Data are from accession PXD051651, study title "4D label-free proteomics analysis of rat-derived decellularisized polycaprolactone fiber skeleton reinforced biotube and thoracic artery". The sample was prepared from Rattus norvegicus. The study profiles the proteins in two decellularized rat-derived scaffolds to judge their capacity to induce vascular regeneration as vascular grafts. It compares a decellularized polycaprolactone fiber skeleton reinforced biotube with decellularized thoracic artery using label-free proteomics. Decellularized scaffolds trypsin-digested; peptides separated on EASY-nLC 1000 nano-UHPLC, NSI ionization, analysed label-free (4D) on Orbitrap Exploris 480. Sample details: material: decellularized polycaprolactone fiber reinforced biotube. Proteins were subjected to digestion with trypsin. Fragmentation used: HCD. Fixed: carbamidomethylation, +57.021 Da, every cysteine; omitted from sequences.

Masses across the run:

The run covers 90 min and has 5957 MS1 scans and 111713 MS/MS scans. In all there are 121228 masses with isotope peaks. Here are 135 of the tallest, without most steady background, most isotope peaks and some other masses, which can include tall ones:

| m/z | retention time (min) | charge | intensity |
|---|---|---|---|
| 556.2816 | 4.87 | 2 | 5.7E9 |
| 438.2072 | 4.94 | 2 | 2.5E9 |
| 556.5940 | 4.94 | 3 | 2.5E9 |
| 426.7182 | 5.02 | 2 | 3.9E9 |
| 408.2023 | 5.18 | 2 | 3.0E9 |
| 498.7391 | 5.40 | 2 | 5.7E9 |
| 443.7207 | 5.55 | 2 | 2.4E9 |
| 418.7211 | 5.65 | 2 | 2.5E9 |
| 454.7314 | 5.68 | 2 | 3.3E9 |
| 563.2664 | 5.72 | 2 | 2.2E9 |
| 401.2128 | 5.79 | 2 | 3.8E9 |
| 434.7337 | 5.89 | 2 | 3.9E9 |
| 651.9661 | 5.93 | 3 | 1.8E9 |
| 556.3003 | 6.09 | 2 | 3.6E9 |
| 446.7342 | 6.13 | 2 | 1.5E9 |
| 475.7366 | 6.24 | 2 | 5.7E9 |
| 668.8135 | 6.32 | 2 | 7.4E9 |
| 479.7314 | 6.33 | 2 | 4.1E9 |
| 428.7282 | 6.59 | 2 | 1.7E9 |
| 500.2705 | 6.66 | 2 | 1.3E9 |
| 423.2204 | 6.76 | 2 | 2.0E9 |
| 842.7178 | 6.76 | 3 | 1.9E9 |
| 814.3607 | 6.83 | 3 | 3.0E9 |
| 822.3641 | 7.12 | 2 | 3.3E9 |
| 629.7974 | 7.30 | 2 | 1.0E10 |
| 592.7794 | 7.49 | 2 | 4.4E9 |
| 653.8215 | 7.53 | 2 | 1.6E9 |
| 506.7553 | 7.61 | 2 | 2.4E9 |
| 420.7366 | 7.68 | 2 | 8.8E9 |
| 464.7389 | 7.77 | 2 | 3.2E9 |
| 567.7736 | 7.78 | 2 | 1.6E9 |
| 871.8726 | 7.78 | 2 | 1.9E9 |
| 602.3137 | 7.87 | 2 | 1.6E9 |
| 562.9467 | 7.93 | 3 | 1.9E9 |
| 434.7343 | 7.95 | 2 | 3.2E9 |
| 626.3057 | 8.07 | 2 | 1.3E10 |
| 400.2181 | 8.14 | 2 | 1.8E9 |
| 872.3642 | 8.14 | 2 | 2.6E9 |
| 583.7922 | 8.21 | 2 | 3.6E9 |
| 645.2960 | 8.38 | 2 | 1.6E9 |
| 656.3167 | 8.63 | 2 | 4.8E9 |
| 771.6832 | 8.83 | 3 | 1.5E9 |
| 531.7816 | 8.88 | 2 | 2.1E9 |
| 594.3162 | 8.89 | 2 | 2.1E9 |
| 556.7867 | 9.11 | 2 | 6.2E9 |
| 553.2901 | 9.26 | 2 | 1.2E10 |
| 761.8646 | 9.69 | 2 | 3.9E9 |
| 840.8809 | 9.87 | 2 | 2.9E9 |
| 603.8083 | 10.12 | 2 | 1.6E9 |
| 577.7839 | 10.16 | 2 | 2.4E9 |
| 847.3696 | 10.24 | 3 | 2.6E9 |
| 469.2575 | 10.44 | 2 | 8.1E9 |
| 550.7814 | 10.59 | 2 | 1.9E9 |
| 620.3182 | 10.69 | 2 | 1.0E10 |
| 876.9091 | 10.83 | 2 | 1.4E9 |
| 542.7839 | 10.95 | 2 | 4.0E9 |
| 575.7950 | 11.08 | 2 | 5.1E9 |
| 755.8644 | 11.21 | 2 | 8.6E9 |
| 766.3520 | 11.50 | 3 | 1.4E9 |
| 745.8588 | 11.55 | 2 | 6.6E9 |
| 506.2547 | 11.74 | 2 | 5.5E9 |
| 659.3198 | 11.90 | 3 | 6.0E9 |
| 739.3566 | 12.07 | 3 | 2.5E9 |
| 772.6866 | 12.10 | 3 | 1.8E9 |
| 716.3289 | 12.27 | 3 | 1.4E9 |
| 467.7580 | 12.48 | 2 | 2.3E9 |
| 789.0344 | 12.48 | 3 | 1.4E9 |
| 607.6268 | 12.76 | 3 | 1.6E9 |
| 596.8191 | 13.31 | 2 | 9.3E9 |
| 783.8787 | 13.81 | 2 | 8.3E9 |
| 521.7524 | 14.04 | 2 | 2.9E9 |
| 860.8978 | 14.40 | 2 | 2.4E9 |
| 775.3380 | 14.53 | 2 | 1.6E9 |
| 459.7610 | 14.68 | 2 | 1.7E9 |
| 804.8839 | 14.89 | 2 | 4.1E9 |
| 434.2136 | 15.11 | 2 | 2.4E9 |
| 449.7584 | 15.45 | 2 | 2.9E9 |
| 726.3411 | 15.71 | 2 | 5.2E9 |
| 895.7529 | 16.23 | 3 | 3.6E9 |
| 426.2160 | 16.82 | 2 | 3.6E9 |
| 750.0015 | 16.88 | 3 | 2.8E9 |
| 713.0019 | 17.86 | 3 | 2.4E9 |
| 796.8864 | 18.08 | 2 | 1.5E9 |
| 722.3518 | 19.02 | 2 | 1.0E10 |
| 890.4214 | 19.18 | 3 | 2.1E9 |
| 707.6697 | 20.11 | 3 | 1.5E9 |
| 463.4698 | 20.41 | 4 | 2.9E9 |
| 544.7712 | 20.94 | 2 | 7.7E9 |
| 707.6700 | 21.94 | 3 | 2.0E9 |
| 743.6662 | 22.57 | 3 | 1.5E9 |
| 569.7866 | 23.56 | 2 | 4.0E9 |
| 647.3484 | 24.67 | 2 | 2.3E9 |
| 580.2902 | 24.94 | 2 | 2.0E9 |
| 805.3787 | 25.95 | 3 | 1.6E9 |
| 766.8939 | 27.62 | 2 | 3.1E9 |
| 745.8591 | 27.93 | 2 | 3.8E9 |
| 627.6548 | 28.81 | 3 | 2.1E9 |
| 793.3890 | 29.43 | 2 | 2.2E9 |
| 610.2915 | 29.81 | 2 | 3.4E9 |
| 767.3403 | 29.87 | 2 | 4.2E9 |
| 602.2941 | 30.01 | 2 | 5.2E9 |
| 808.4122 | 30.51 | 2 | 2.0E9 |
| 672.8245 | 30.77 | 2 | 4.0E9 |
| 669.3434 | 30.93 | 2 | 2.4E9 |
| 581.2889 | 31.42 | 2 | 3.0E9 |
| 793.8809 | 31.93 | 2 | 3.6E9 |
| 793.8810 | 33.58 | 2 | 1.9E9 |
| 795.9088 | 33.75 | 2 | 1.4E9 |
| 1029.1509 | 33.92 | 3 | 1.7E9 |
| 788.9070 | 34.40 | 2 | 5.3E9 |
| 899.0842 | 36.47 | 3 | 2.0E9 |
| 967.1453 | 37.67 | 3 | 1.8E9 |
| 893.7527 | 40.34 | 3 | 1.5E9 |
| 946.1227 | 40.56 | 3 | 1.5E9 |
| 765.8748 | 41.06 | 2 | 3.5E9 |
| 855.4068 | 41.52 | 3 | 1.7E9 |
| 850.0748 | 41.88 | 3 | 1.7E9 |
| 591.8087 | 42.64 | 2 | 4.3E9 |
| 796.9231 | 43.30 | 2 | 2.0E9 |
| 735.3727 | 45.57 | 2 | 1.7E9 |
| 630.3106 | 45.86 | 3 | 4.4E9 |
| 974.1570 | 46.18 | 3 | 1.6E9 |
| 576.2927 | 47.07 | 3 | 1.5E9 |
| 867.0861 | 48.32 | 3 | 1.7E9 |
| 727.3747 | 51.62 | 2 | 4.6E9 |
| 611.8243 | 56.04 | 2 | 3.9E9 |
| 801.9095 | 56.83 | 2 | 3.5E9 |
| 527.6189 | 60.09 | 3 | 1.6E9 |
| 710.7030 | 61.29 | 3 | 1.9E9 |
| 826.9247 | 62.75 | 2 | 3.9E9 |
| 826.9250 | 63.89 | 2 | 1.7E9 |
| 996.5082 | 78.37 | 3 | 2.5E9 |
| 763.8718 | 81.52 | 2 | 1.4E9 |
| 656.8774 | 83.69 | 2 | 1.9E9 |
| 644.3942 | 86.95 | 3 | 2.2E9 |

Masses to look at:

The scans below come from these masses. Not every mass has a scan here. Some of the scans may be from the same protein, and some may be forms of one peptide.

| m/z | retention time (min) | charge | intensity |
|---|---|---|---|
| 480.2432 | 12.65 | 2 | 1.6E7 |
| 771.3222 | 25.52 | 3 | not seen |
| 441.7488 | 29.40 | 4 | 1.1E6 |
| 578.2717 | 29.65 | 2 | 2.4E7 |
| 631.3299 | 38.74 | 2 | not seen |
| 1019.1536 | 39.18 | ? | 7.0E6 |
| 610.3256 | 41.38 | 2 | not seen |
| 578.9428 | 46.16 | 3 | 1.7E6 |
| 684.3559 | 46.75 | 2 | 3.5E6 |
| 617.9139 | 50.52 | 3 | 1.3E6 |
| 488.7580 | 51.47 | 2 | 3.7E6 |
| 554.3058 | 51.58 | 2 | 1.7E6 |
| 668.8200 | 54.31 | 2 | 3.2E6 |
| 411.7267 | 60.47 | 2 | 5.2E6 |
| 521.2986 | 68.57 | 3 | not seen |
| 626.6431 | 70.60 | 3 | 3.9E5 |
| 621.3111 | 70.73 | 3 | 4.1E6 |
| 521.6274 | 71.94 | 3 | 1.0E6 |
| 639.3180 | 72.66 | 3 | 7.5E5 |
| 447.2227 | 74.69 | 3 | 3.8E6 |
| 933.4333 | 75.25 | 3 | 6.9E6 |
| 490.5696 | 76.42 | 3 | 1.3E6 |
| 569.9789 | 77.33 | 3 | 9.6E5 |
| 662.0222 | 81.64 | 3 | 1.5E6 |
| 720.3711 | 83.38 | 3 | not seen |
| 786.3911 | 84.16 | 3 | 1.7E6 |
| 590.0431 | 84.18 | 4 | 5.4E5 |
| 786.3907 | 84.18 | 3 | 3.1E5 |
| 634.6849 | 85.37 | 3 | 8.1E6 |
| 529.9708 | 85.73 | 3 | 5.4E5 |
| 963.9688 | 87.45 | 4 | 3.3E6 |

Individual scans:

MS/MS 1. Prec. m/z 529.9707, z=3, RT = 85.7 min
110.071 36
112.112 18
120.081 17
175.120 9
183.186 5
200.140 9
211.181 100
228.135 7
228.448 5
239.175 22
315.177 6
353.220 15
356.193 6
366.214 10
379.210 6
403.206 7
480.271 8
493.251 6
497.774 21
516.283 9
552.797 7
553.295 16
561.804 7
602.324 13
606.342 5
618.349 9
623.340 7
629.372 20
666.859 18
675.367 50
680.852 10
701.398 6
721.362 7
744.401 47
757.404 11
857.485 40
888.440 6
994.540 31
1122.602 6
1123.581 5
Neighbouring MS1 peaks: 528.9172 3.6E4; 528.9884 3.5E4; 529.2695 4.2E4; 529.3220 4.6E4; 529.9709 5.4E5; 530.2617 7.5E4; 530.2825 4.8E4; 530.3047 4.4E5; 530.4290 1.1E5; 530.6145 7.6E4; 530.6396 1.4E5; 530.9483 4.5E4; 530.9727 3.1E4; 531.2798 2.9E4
What it could be:
* (+26)-LVNLQHLDLLNNR [medium]
Assigned peaks: 175.120 -> y1 | 403.206 -> y3 | 516.283 -> y4 | 629.372 -> y5 | 744.401 -> y6 | 857.485 -> y7 | 994.540 -> y8 | 497.774 -> y8++ | 1122.602 -> y9 | 561.804 -> y9++ | 618.349 -> y10++ | 675.367 -> y11++ | 239.175 -> b2 | 353.220 -> b3 | 366.214 -> b6++ | 480.271 -> b8++ | 552.797 -> y9-H2O++ | 553.295 -> y9-NH3++ | 666.859 -> y11-NH3++ | 112.112 -> a1 | 211.181 -> a2 | 200.140 -> internal-NL-CO | 228.135 -> internal-NL | 356.193 -> internal-NLQ | 379.210 -> internal-LQH | 493.251 -> internal-NLQH | 110.071 -> Imm-H

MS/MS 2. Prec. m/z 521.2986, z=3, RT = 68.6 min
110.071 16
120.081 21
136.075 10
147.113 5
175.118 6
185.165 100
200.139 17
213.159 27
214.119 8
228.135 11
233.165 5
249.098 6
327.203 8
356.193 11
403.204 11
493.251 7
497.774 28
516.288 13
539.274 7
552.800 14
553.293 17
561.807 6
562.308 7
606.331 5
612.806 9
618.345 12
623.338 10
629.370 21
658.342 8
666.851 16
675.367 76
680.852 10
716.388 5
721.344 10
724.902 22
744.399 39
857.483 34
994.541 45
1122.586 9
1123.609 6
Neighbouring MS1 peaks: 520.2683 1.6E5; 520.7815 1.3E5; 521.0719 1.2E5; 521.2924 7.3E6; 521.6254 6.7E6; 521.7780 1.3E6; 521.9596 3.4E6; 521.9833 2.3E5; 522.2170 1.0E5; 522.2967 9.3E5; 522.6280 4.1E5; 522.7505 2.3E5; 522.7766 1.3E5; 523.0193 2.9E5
What it could be:
* LVNLQHLDLLNNR [high]
Assigned peaks: 175.118 -> y1 | 403.204 -> y3 | 516.288 -> y4 | 629.370 -> y5 | 744.399 -> y6 | 857.483 -> y7 | 994.541 -> y8 | 497.774 -> y8++ | 561.807 -> y9++ | 618.345 -> y10++ | 675.367 -> y11++ | 724.902 -> y12++ | 213.159 -> b2 | 327.203 -> b3 | 552.800 -> y9-H2O++ | 553.293 -> y9-NH3++ | 666.851 -> y11-NH3++ | 716.388 -> y12-NH3++ | 185.165 -> a2 | 200.139 -> internal-NL-CO | 214.119 -> internal-VN | 228.135 -> internal-NL | 356.193 -> internal-NLQ | 493.251 -> internal-NLQH | 110.071 -> Imm-H | 562.308 -> y9++ iso1

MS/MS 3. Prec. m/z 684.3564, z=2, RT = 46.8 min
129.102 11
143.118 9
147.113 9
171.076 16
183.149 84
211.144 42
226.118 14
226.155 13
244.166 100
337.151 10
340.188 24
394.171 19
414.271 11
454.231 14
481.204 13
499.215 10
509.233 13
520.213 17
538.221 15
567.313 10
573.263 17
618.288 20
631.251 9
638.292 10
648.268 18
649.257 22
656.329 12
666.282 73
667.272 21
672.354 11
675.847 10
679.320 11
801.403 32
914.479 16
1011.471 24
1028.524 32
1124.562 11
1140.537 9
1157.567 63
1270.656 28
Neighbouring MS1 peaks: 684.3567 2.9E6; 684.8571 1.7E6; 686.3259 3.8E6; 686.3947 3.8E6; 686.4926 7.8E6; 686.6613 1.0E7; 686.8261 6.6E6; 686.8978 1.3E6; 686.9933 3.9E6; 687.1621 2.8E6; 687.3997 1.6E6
What it could be:
* PLENLEEEGLPK [high]
Assigned peaks: 147.113 -> y1 | 244.166 -> y2 | 414.271 -> y4 | 672.354 -> y6 | 801.403 -> y7 | 914.479 -> y8 | 1028.524 -> y9 | 1157.567 -> y10 | 1270.656 -> y11 | 211.144 -> b2 | 340.188 -> b3 | 454.231 -> b4 | 567.313 -> b5 | 1011.471 -> b9 | 1124.562 -> b10 | 129.102 -> y1-H2O | 226.155 -> y2-H2O | 1140.537 -> y10-NH3 | 679.320 -> b6-NH3 | 183.149 -> a2 | 675.847 -> parent-NH3++

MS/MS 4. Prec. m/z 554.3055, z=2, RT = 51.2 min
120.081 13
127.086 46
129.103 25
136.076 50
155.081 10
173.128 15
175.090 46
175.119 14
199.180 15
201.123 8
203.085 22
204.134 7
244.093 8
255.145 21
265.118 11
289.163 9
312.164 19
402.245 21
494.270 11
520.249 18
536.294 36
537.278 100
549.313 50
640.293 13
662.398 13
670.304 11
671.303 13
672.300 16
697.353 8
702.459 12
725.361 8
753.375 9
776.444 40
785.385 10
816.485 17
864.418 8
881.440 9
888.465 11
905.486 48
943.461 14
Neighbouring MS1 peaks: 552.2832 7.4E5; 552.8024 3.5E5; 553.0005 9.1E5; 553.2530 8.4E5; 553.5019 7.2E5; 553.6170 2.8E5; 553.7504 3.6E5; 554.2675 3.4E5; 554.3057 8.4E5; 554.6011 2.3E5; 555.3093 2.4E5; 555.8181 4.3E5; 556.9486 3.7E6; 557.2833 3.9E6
What it could be: no reliable match

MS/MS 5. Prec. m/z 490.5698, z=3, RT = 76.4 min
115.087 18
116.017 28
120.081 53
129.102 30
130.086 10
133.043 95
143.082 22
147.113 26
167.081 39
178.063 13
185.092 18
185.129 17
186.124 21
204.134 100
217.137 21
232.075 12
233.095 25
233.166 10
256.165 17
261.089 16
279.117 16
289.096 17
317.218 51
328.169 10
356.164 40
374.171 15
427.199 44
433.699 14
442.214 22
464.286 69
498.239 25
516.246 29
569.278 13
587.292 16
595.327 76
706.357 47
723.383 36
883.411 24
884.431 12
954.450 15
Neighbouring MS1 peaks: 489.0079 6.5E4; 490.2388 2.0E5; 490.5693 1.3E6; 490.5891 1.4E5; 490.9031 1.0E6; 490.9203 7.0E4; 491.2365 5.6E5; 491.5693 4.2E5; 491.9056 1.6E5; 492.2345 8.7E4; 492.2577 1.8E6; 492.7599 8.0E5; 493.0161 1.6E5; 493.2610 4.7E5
What it could be:
* EMLAAACQMFLGK [high]
Assigned peaks: 147.113 -> y1 | 204.134 -> y2 | 317.218 -> y3 | 464.286 -> y4 | 595.327 -> y5 | 723.383 -> y6 | 883.411 -> y7 | 442.214 -> y7++ | 954.450 -> y8 | 261.089 -> b2 | 374.171 -> b3 | 516.246 -> b5 | 587.292 -> b6 | 129.102 -> y1-H2O | 130.086 -> y1-NH3 | 186.124 -> y2-H2O | 706.357 -> y6-NH3 | 433.699 -> y7-NH3++ | 356.164 -> b3-H2O | 427.199 -> b4-H2O | 498.239 -> b5-H2O | 569.278 -> b6-H2O | 233.095 -> a2 | 115.087 -> internal-AA-CO | 143.082 -> internal-AA | 185.129 -> internal-LA | 232.075 -> internal-AC | 256.165 -> internal-LAA | 279.117 -> internal-MF | 289.096 -> internal-CQ | 120.081 -> Imm-F | 133.043 -> Imm-C(cam)

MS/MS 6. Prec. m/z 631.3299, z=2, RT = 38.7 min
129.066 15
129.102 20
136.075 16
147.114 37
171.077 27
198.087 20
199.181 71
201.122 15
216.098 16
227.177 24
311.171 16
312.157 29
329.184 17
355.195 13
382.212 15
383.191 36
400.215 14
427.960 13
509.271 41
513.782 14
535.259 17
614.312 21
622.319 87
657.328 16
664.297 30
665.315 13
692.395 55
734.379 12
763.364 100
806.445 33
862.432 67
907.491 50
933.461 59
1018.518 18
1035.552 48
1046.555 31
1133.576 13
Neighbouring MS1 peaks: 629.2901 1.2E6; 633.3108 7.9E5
What it could be:
* QSLAVVEQEMK [fairly high]
Assigned peaks: 147.114 -> y1 | 535.259 -> y4 | 664.297 -> y5 | 763.364 -> y6 | 862.432 -> y7 | 933.461 -> y8 | 1046.555 -> y9 | 1133.576 -> y10 | 216.098 -> b2 | 329.184 -> b3 | 400.215 -> b4 | 129.102 -> y1-H2O | 198.087 -> b2-H2O | 311.171 -> b3-H2O | 312.157 -> b3-NH3 | 382.212 -> b4-H2O | 383.191 -> b4-NH3 | 622.319 -> parent-H2O++ | 201.122 -> internal-SL

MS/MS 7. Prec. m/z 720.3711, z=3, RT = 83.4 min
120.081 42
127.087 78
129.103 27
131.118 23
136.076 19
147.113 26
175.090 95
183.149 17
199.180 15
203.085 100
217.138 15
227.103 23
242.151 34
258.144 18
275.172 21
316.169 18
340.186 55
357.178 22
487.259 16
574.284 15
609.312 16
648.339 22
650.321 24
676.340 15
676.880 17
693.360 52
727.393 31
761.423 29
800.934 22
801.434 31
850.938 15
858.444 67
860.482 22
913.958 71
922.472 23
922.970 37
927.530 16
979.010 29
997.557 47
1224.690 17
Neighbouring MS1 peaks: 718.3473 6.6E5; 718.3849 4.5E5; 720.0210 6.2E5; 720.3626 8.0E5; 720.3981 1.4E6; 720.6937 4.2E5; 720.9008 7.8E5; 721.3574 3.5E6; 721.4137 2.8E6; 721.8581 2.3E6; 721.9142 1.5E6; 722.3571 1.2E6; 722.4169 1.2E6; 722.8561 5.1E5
What it could be:
* AMLQDFTQQVHVIEMLQK [high]
Assigned peaks: 147.113 -> y1 | 275.172 -> y2 | 648.339 -> y5 | 761.423 -> y6 | 860.482 -> y7 | 997.557 -> y8 | 1224.690 -> y10 | 676.880 -> y11++ | 727.393 -> y12++ | 800.934 -> y13++ | 858.444 -> y14++ | 922.472 -> y15++ | 979.010 -> y16++ | 203.085 -> b2 | 316.169 -> b3 | 650.321 -> b11++ | 129.103 -> y1-H2O | 258.144 -> y2-NH3 | 913.958 -> y15-NH3++ | 175.090 -> a2 | 242.151 -> internal-LQ | 357.178 -> internal-LQD | 487.259 -> internal-IEML | 120.081 -> Imm-F | 801.434 -> y13++ iso1 | 922.970 -> y15++ iso1

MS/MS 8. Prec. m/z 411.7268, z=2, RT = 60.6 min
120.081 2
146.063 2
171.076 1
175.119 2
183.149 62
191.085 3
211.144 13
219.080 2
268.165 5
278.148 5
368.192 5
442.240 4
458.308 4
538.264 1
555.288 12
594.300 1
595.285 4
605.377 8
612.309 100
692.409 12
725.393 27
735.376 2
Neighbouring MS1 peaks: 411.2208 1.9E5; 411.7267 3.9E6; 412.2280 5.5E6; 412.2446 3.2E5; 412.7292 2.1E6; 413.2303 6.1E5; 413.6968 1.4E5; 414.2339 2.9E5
What it could be:
* LPGPADPR [medium]
* PLGPADPR [very low]
The order of two neighbouring residues is in doubt.
Assigned peaks (top candidate): 175.119 -> y1 | 555.288 -> y5 | 278.148 -> y5++ | 612.309 -> y6 | 211.144 -> b2 | 268.165 -> b3 | 538.264 -> y5-NH3 | 594.300 -> y6-H2O | 595.285 -> y6-NH3 | 183.149 -> a2

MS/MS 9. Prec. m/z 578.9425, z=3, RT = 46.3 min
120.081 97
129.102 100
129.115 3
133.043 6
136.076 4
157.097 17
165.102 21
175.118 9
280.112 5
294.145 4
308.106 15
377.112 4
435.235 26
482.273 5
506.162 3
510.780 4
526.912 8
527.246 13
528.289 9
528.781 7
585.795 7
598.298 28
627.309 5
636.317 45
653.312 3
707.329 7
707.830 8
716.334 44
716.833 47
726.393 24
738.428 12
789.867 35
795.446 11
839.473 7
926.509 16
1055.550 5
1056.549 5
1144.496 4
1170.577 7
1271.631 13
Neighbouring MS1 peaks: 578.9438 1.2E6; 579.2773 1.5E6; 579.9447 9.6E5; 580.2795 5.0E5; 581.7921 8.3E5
What it could be:
* GVFCTDESIKYPYR [high]
Assigned peaks: 175.118 -> y1 | 435.235 -> y3 | 598.298 -> y4 | 726.393 -> y5 | 839.473 -> y6 | 926.509 -> y7 | 1055.550 -> y8 | 1170.577 -> y9 | 585.795 -> y9++ | 1271.631 -> y10 | 636.317 -> y10++ | 716.334 -> y11++ | 789.867 -> y12++ | 526.912 -> y12+++ | 157.097 -> b2 | 627.309 -> y10-H2O++ | 707.329 -> y11-H2O++ | 129.102 -> a2 | 280.112 -> internal-FC-CO | 308.106 -> internal-FC | 377.112 -> internal-CTD | 120.081 -> Imm-F | 129.115 -> Imm-R | 133.043 -> Imm-C(cam) | 136.076 -> Imm-Y | 527.246 -> y12+++ iso1 | 707.830 -> y11-H2O++ iso1 | 716.833 -> y11++ iso1 | 1056.549 -> y8 iso1

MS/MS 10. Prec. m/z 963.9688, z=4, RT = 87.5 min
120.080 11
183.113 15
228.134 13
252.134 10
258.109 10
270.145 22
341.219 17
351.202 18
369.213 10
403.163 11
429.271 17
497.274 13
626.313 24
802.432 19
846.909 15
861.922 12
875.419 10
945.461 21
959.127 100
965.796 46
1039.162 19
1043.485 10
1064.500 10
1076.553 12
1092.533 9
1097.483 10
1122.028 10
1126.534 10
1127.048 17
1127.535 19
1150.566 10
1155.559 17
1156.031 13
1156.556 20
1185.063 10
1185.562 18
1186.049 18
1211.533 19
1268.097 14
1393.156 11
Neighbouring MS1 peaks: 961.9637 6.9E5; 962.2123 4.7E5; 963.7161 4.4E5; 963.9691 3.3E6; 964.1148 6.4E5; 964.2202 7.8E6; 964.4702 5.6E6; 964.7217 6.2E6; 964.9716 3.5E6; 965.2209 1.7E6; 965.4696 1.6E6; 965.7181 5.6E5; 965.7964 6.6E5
What it could be: unidentified

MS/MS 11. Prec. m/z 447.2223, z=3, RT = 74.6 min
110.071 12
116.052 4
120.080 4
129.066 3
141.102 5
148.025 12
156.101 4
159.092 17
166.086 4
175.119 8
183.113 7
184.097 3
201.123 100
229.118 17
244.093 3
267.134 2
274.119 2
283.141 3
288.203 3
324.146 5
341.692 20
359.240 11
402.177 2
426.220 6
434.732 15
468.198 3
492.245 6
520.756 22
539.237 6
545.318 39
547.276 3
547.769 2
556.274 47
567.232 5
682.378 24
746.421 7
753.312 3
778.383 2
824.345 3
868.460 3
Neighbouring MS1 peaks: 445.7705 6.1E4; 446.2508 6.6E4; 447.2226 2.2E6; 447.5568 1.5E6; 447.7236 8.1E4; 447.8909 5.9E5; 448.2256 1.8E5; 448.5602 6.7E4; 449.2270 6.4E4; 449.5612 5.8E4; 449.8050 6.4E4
What it could be:
* DLAGDWHWALR [high]
Assigned peaks: 175.119 -> y1 | 288.203 -> y2 | 359.240 -> y3 | 545.318 -> y4 | 682.378 -> y5 | 341.692 -> y5++ | 868.460 -> y6 | 434.732 -> y6++ | 492.245 -> y7++ | 520.756 -> y8++ | 556.274 -> y9++ | 229.118 -> b2 | 426.220 -> y6-NH3++ | 201.123 -> a2 | 129.066 -> internal-AG | 244.093 -> internal-AGD | 324.146 -> internal-WH | 110.071 -> Imm-H | 159.092 -> Imm-W

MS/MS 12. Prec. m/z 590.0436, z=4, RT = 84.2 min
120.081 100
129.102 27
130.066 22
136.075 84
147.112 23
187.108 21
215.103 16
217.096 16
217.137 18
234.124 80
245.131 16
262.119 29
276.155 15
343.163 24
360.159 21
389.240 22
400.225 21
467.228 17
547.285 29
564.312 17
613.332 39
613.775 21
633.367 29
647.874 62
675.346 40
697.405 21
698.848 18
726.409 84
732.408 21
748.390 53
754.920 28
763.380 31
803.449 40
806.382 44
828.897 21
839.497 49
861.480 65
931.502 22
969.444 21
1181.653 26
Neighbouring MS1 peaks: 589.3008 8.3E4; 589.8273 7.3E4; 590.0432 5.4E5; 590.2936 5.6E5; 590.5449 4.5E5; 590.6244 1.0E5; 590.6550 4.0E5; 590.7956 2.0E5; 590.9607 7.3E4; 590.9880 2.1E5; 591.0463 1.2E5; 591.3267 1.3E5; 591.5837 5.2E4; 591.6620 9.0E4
What it could be:
* KAEAFQMYQEAAQLDMLLEK [high]
Assigned peaks: 147.112 -> y1 | 276.155 -> y2 | 389.240 -> y3 | 633.367 -> y5 | 748.390 -> y6 | 861.480 -> y7 | 400.225 -> b4 | 547.285 -> b5 | 675.346 -> b6 | 806.382 -> b7 | 969.444 -> b8 | 613.775 -> b10++ | 129.102 -> y1-H2O | 130.066 -> y2-NH3++ | 217.137 -> internal-ML-CO | 245.131 -> internal-ML | 360.159 -> internal-LDM | 120.081 -> Imm-F | 136.075 -> Imm-Y

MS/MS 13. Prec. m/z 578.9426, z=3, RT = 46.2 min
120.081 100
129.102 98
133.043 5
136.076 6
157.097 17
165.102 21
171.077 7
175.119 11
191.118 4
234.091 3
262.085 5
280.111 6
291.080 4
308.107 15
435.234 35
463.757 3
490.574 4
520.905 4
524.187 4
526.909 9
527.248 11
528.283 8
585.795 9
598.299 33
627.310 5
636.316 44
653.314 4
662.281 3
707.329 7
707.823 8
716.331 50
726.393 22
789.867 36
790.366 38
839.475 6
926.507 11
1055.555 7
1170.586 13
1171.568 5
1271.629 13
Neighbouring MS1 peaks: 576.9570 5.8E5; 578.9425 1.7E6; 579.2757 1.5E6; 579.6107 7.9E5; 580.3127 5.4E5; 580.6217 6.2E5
Same precursor as scan 9 and at about the same time. The peaks in common include scan 9's y8, y9, y9++, y10, y10++, y11++, y12++ and y12+++.
What it could be:
* GVFCTDESIKYPYR [high]
Assigned peaks: 175.119 -> y1 | 435.234 -> y3 | 598.299 -> y4 | 726.393 -> y5 | 839.475 -> y6 | 926.507 -> y7 | 463.757 -> y7++ | 1055.555 -> y8 | 528.283 -> y8++ | 1170.586 -> y9 | 585.795 -> y9++ | 1271.629 -> y10 | 636.316 -> y10++ | 716.331 -> y11++ | 789.867 -> y12++ | 526.909 -> y12+++ | 157.097 -> b2 | 627.310 -> y10-H2O++ | 707.329 -> y11-H2O++ | 707.823 -> y11-NH3++ | 129.102 -> a2 | 234.091 -> internal-CT-CO | 262.085 -> internal-CT | 280.111 -> internal-FC-CO | 308.107 -> internal-FC | 120.081 -> Imm-F | 133.043 -> Imm-C(cam) | 136.076 -> Imm-Y | 527.248 -> y12+++ iso1 | 790.366 -> y12++ iso1

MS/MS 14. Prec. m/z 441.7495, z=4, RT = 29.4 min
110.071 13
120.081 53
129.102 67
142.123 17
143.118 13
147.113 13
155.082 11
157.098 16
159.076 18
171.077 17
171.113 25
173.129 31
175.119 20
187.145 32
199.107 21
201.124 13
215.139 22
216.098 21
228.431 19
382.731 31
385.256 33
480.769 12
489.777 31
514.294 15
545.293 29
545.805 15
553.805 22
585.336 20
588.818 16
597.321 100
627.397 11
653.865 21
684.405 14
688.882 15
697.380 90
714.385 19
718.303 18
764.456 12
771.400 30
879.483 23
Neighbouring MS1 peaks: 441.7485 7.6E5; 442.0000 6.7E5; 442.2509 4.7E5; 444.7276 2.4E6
What it could be:
* LTGVSISQVN(deam)HNKPLR [high]
Assigned peaks: 175.119 -> y1 | 385.256 -> y3 | 627.397 -> y5 | 764.456 -> y6 | 382.731 -> y6++ | 879.483 -> y7 | 489.777 -> y8++ | 553.805 -> y9++ | 597.321 -> y10++ | 653.865 -> y11++ | 697.380 -> y12++ | 215.139 -> b2 | 545.293 -> y9-NH3++ | 588.818 -> y10-NH3++ | 187.145 -> a2 | 129.102 -> internal-GV-CO | 157.098 -> internal-GV | 159.076 -> internal-TG | 173.129 -> internal-SI-CO | 201.124 -> internal-SI | 216.098 -> internal-SQ | 110.071 -> Imm-H

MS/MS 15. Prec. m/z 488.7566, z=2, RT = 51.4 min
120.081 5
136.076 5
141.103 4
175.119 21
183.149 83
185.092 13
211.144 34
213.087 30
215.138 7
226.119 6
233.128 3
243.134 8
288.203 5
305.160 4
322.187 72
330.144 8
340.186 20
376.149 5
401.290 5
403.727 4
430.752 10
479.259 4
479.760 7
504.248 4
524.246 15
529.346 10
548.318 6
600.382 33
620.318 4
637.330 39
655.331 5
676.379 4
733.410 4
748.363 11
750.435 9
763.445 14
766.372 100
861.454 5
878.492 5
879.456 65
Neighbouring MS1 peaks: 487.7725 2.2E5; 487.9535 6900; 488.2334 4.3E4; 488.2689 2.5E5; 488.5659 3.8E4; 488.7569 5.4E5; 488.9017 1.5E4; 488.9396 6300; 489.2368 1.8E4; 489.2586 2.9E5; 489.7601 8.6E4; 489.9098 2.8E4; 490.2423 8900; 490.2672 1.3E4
What it could be:
* PLELSDFR [high]
Assigned peaks: 175.119 -> y1 | 322.187 -> y2 | 524.246 -> y4 | 637.330 -> y5 | 766.372 -> y6 | 879.456 -> y7 | 211.144 -> b2 | 340.186 -> b3 | 655.331 -> b6 | 305.160 -> y2-NH3 | 748.363 -> y6-H2O | 183.149 -> a2 | 215.138 -> internal-LE-CO | 243.134 -> internal-LE | 120.081 -> Imm-F

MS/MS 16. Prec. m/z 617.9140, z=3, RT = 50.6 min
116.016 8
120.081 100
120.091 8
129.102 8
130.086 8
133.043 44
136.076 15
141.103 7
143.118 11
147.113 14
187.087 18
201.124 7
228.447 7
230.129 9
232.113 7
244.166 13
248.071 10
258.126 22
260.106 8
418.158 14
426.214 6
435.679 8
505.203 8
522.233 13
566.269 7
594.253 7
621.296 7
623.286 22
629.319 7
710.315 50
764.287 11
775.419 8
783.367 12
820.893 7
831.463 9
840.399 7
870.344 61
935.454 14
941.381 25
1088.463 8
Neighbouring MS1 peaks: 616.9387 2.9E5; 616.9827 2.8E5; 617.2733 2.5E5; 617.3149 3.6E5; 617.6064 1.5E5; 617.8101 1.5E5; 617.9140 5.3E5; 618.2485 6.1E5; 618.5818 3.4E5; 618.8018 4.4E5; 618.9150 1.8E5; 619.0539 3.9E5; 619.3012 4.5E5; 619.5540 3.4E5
What it could be:
* AWCVSCFACSTCNTK [high]
Assigned peaks: 147.113 -> y1 | 522.233 -> y4 | 623.286 -> y5 | 710.315 -> y6 | 870.344 -> y7 | 435.679 -> y7++ | 941.381 -> y8 | 1088.463 -> y9 | 258.126 -> b2 | 418.158 -> b3 | 764.287 -> b6 | 129.102 -> y1-H2O | 130.086 -> y1-NH3 | 505.203 -> y4-NH3 | 230.129 -> a2 | 232.113 -> internal-CV-CO | 248.071 -> internal-SC | 260.106 -> internal-CV | 120.081 -> Imm-F | 133.043 -> Imm-C(cam)

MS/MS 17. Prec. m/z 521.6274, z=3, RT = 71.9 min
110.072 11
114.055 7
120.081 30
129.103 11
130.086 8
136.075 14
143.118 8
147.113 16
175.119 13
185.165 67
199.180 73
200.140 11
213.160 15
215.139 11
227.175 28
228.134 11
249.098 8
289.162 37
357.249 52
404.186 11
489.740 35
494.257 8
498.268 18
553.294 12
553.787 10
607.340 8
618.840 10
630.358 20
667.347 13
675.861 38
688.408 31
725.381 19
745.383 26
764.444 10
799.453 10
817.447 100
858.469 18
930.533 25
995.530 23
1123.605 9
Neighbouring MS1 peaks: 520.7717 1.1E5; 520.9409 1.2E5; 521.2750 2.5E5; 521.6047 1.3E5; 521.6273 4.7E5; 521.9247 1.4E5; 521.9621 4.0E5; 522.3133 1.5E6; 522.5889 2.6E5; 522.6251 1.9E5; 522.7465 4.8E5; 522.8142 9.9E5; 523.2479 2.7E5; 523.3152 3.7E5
Against scan 2, this peptide measures about 0.99 Da heavier. Recurring here: that scan's b2 and y1. Moved by the same mass: that scan's y3 to 404.186, y5 to 630.358, y6 to 745.383, y7 to 858.469, y8 to 995.530.
What it could be:
* LVNLQHLDLLN(deam)NR [fairly high]
Assigned peaks: 175.119 -> y1 | 289.162 -> y2 | 404.186 -> y3 | 630.358 -> y5 | 745.383 -> y6 | 858.469 -> y7 | 995.530 -> y8 | 498.268 -> y8++ | 618.840 -> y10++ | 675.861 -> y11++ | 213.160 -> b2 | 553.294 -> y9-H2O++ | 553.787 -> y9-NH3++ | 667.347 -> y11-NH3++ | 185.165 -> a2 | 199.180 -> internal-LL-CO | 200.140 -> internal-NL-CO | 227.175 -> internal-LL | 228.134 -> internal-NL | 110.072 -> Imm-H

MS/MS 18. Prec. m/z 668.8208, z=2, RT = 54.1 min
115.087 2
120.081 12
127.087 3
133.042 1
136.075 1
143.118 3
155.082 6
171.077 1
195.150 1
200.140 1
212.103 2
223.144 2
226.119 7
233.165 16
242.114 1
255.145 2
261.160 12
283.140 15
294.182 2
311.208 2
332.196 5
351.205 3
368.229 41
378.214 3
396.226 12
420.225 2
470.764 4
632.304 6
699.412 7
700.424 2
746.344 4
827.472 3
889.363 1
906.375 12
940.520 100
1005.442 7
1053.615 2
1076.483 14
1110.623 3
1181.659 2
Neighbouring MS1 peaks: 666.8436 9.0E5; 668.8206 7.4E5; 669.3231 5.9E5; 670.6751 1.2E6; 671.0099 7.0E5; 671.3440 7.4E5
What it could be:
* FLAVCNPDWSK [high]
Assigned peaks: 420.225 -> y3 | 632.304 -> y5 | 746.344 -> y6 | 906.375 -> y7 | 1005.442 -> y8 | 1076.483 -> y9 | 261.160 -> b2 | 332.196 -> b3 | 233.165 -> a2 | 120.081 -> Imm-F | 133.042 -> Imm-C(cam)

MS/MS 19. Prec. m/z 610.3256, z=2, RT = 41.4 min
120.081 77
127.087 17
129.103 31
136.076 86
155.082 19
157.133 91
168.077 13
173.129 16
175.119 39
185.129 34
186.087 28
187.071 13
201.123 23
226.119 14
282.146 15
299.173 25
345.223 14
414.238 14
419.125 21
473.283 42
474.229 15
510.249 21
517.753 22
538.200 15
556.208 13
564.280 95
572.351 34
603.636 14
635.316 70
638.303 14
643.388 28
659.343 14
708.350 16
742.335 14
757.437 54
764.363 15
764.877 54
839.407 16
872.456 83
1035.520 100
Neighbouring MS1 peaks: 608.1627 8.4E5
What it could be:
* AIYDNAVQGLR [high]
Assigned peaks: 175.119 -> y1 | 345.223 -> y3 | 473.283 -> y4 | 572.351 -> y5 | 643.388 -> y6 | 757.437 -> y7 | 872.456 -> y8 | 1035.520 -> y9 | 185.129 -> b2 | 157.133 -> a2 | 186.087 -> internal-NA | 299.173 -> internal-AVQ | 136.076 -> Imm-Y

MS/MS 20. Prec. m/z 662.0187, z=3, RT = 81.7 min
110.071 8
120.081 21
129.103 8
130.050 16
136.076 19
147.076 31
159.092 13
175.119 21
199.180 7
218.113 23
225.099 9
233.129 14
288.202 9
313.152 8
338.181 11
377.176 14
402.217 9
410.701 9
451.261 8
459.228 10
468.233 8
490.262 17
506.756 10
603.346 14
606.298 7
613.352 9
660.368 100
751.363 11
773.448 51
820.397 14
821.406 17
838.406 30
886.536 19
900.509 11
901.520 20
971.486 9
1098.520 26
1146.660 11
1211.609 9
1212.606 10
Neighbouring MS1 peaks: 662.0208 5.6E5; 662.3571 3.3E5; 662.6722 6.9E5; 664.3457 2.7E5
What it could be:
* SHLLGDAGSPYLIGLISDR [high]
Assigned peaks: 175.119 -> y1 | 377.176 -> y3 | 490.262 -> y4 | 603.346 -> y5 | 660.368 -> y6 | 773.448 -> y7 | 886.536 -> y8 | 1146.660 -> y10 | 225.099 -> b2 | 338.181 -> b3 | 451.261 -> b4 | 751.363 -> b8 | 838.406 -> b9 | 468.233 -> b10++ | 1098.520 -> b11 | 1211.609 -> b12 | 606.298 -> b12++ | 820.397 -> b9-H2O | 410.701 -> b9-H2O++ | 459.228 -> b10-H2O++ | 313.152 -> internal-AGSP | 110.071 -> Imm-H | 136.076 -> Imm-Y | 1212.606 -> b12 iso1

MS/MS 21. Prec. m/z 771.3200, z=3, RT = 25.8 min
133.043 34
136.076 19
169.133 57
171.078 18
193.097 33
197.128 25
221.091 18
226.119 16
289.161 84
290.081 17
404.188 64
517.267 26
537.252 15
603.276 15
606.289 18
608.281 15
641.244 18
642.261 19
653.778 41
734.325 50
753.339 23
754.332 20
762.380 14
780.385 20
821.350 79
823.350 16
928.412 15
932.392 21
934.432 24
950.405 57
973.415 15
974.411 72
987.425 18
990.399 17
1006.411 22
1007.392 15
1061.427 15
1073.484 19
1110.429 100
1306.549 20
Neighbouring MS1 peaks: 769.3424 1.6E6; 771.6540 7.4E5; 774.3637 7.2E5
What it could be: not identified

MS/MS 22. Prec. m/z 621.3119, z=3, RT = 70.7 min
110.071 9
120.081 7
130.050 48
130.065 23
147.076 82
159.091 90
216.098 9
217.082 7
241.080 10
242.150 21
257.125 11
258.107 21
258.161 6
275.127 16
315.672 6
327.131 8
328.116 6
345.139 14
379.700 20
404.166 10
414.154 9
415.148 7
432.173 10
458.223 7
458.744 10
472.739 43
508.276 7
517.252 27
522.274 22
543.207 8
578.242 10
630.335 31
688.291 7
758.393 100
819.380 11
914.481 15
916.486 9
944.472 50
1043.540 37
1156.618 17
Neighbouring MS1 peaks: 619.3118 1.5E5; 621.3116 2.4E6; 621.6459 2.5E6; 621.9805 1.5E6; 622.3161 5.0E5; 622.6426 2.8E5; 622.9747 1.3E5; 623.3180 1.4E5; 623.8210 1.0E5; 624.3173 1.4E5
What it could be:
* HHEILQWVLQTDSQQ [high]
Assigned peaks: 147.076 -> y1 | 578.242 -> y5 | 819.380 -> y7 | 275.127 -> b2 | 404.166 -> b3 | 517.252 -> b4 | 630.335 -> b5 | 315.672 -> b5++ | 758.393 -> b6 | 379.700 -> b6++ | 944.472 -> b7 | 472.739 -> b7++ | 1043.540 -> b8 | 522.274 -> b8++ | 1156.618 -> b9 | 130.050 -> y1-NH3 | 257.125 -> y2-H2O | 258.107 -> y2-NH3 | 345.139 -> y3-NH3 | 688.291 -> y6-H2O | 216.098 -> internal-SQ | 217.082 -> internal-TD | 242.150 -> internal-LQ | 432.173 -> internal-QTDS | 458.223 -> internal-LQTD | 110.071 -> Imm-H | 159.091 -> Imm-W

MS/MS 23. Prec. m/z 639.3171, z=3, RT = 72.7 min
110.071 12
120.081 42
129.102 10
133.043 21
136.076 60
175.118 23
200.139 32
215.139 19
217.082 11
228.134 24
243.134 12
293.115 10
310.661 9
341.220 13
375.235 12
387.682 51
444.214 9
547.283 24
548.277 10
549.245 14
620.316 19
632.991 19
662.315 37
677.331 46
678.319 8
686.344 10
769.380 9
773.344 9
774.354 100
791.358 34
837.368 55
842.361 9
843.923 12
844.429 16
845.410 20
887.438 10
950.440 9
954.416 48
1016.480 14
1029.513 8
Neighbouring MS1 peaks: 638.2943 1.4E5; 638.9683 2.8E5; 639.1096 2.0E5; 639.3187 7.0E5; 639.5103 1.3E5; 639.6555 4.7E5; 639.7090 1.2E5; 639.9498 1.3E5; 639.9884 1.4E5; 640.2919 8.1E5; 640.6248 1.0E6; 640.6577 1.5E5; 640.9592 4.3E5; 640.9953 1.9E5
What it could be:
* DTVQLETLELPQDCVR [high]
Assigned peaks: 175.118 -> y1 | 549.245 -> y4 | 774.354 -> y6 | 387.682 -> y6++ | 887.438 -> y7 | 1016.480 -> y8 | 217.082 -> b2 | 444.214 -> b4 | 686.344 -> b6 | 1029.513 -> b9 | 769.380 -> b7-H2O | 341.220 -> internal-VQL | 133.043 -> Imm-C(cam)
Likely interfering peptide: FASEIVDTVYEDGDSIR, charge 3, m/z 639.30; its peaks: 375.235 -> y3 | 547.283 -> y5 | 662.315 -> y6 | 791.358 -> y7 | 954.416 -> y8

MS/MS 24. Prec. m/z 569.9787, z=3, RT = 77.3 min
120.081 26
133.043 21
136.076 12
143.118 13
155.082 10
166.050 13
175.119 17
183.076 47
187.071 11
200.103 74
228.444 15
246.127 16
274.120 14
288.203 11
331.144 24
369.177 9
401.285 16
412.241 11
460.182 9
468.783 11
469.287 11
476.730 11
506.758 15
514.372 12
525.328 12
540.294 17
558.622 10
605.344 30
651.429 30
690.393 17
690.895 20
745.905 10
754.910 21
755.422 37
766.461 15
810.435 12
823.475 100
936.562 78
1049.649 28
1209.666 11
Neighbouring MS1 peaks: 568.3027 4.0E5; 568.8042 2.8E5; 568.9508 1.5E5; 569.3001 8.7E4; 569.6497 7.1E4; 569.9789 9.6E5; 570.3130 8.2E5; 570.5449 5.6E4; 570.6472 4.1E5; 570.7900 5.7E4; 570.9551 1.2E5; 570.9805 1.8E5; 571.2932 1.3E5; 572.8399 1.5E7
What it could be:
* AQEGLCIIGDHLLLR [high]
Assigned peaks: 175.119 -> y1 | 288.203 -> y2 | 401.285 -> y3 | 514.372 -> y4 | 651.429 -> y5 | 766.461 -> y6 | 823.475 -> y7 | 412.241 -> y7++ | 936.562 -> y8 | 468.783 -> y8++ | 1049.649 -> y9 | 525.328 -> y9++ | 1209.666 -> y10 | 605.344 -> y10++ | 690.393 -> y12++ | 754.910 -> y13++ | 200.103 -> b2 | 745.905 -> y13-H2O++ | 810.435 -> y14-NH3++ | 183.076 -> b2-NH3 | 187.071 -> internal-EG | 246.127 -> internal-LC-CO | 274.120 -> internal-LC | 331.144 -> internal-GLC | 460.182 -> internal-EGLC | 133.043 -> Imm-C(cam) | 469.287 -> y8++ iso1 | 690.895 -> y12++ iso1

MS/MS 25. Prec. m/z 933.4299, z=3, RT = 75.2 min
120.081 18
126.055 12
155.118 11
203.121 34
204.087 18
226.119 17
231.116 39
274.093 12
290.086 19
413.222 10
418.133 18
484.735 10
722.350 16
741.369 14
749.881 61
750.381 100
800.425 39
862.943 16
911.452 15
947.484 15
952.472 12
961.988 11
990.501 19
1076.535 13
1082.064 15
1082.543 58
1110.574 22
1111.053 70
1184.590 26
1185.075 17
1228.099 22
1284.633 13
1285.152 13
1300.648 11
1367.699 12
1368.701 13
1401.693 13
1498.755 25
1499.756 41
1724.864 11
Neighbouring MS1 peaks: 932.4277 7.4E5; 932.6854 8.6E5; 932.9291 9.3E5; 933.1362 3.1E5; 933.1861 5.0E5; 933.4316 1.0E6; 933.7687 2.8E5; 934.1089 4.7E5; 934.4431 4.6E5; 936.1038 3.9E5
What it could be: unidentified

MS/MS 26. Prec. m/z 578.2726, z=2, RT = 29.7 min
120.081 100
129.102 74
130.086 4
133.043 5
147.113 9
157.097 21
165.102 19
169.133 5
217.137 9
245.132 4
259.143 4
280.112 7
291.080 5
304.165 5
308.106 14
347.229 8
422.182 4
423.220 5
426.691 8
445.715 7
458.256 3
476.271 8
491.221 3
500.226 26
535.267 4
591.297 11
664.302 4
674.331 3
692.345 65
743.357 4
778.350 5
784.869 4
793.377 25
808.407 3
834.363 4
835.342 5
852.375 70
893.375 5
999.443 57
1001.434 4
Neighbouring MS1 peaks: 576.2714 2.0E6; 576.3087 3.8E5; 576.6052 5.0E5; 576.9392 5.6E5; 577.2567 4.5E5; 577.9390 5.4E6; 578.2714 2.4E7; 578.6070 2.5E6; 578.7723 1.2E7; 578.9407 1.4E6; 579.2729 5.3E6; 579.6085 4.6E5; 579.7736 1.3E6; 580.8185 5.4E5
Relative to scan 9, this peptide measures about 579.28 Da lighter. Shared peaks include scan 9's b2. Shifted by that mass: scan 9's y5 to 147.113 (y1 here), y7 to 347.229 (y3 here), y8 to 476.271 (y4 here), y9 to 591.297 (y5 here), y10 to 692.345 (y6 here).
What it could be:
* GVFCTDESIK [high]
Assigned peaks: 147.113 -> y1 | 347.229 -> y3 | 476.271 -> y4 | 591.297 -> y5 | 692.345 -> y6 | 852.375 -> y7 | 426.691 -> y7++ | 999.443 -> y8 | 500.226 -> y8++ | 157.097 -> b2 | 304.165 -> b3 | 130.086 -> y1-NH3 | 458.256 -> y4-H2O | 674.331 -> y6-H2O | 834.363 -> y7-H2O | 835.342 -> y7-NH3 | 491.221 -> y8-H2O++ | 129.102 -> a2 | 280.112 -> internal-FC-CO | 308.106 -> internal-FC | 120.081 -> Imm-F | 133.043 -> Imm-C(cam)

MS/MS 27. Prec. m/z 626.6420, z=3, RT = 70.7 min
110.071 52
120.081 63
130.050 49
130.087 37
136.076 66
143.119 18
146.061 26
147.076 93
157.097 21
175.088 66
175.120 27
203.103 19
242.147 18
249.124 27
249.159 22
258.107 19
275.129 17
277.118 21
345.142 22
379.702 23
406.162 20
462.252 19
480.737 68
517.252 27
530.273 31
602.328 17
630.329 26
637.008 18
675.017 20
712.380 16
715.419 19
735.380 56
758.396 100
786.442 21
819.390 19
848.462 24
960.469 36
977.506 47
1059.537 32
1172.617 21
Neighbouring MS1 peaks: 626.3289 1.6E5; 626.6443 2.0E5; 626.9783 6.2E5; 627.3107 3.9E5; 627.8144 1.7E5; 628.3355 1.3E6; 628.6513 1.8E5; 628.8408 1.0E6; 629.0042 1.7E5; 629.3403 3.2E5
Compared with scan 22, the neutral mass is about 15.99 Da heavier. The peaks in common include that scan's b2, b4, b5, b6, b6++, y1 and y7. Shifted by that mass, divided by the ion's charge: scan 22's b7 to 960.469, b7++ to 480.737, b8 to 1059.537, b8++ to 530.273, b9 to 1172.617.
What it could be:
* HHEILQW(ox)VLQTDSQQ [fairly high]
Assigned peaks: 147.076 -> y1 | 819.390 -> y7 | 275.129 -> b2 | 517.252 -> b4 | 630.329 -> b5 | 758.396 -> b6 | 379.702 -> b6++ | 960.469 -> b7 | 480.737 -> b7++ | 1059.537 -> b8 | 530.273 -> b8++ | 1172.617 -> b9 | 130.050 -> y1-NH3 | 258.107 -> y2-NH3 | 345.142 -> y3-NH3 | 110.071 -> Imm-H

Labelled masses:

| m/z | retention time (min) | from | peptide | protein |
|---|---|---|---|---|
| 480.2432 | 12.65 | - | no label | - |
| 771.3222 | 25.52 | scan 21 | no label | - |
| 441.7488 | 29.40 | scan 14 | LTGVSISQVN(deam)HNKPLR | Flot1 |
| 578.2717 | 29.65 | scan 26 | GVFCTDESIK | Plpp1 |
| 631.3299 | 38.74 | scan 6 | QSLAVVEQEMK | Psmd6 |
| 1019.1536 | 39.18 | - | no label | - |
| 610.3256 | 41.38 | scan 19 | AIYDNAVQGLR | Lrrc59 |
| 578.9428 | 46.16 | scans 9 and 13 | GVFCTDESIKYPYR | Plpp1 |
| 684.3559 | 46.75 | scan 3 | PLENLEEEGLPK | Psmd6 |
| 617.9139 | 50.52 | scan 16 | AWCVSCFACSTCNTK | LIM and senescent cell antigen-like-containing domain protein (A6K3T2) |
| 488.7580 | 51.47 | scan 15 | PLELSDFR | Tmpo |
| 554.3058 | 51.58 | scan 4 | no label | - |
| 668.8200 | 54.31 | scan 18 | FLAVCNPDWSK | Plpp1 |
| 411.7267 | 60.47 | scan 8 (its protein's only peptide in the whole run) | LPGPADPR (uncertain) | Snx24, if the peptide is right (rests on one peptide) |
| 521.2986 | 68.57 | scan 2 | LVNLQHLDLLNNR | Lrrc59 |
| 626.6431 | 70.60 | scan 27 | HHEILQW(ox)VLQTDSQQ | Lrrc59 |
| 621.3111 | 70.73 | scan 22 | HHEILQWVLQTDSQQ | Lrrc59 |
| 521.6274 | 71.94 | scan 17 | LVNLQHLDLLN(deam)NR | Lrrc59 |
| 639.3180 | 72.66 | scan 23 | DTVQLETLELPQDCVR | Fkbp10 |
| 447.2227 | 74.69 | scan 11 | DLAGDWHWALR | Spns1 |
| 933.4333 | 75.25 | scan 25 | no label | - |
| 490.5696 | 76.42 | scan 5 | EMLAAACQMFLGK | Flot1 |
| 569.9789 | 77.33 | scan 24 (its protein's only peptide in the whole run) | AQEGLCIIGDHLLLR | Helz2 (rests on one peptide) |
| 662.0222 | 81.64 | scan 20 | SHLLGDAGSPYLIGLISDR | Spns1 |
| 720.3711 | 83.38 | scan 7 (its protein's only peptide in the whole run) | AMLQDFTQQVHVIEMLQK | Pik3cg (rests on one peptide) |
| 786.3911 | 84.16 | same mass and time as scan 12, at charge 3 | KAEAFQMYQEAAQLDMLLEK | Flot1 |
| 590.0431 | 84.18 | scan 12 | KAEAFQMYQEAAQLDMLLEK | Flot1 |
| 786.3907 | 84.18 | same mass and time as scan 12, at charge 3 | KAEAFQMYQEAAQLDMLLEK | Flot1 |
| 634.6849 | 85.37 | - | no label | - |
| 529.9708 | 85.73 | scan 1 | (+26)-LVNLQHLDLLNNR (uncertain) | Lrrc59, if the peptide is right |
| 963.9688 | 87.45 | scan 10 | no label | - |

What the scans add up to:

- Scans 2, 17, 19, 22 and 27: 3 peptides of Leucine-rich repeat-containing protein 59 (Lrrc59, Q5RJR8). These scans cover residues 84-96 and 282-307 of its 307 residues. Scan 1 may belong here too.
- Scans 3 and 6: 2 peptides of 26S proteasome non-ATPase regulatory subunit 6 (Psmd6, Q6PCT9). These scans cover residues 2-13 and 273-283 of its 389 residues.
- Scans 5, 12 and 14: 3 peptides of Flotillin-1 (Flot1, Q9Z1E1). These scans cover residues 79-91, 341-360 and 411-426 of its 428 residues.
- Scans 9, 13, 18 and 26: 3 peptides of Phospholipid phosphatase 1 (Plpp1, O08564). These scans cover residues 37-50 and 130-140 of its 282 residues.
- Scans 11 and 20: 2 peptides of Protein spinster homolog 1 (Spns1, Q2YDU8). These scans cover residues 211-221 and 426-444 of its 528 residues.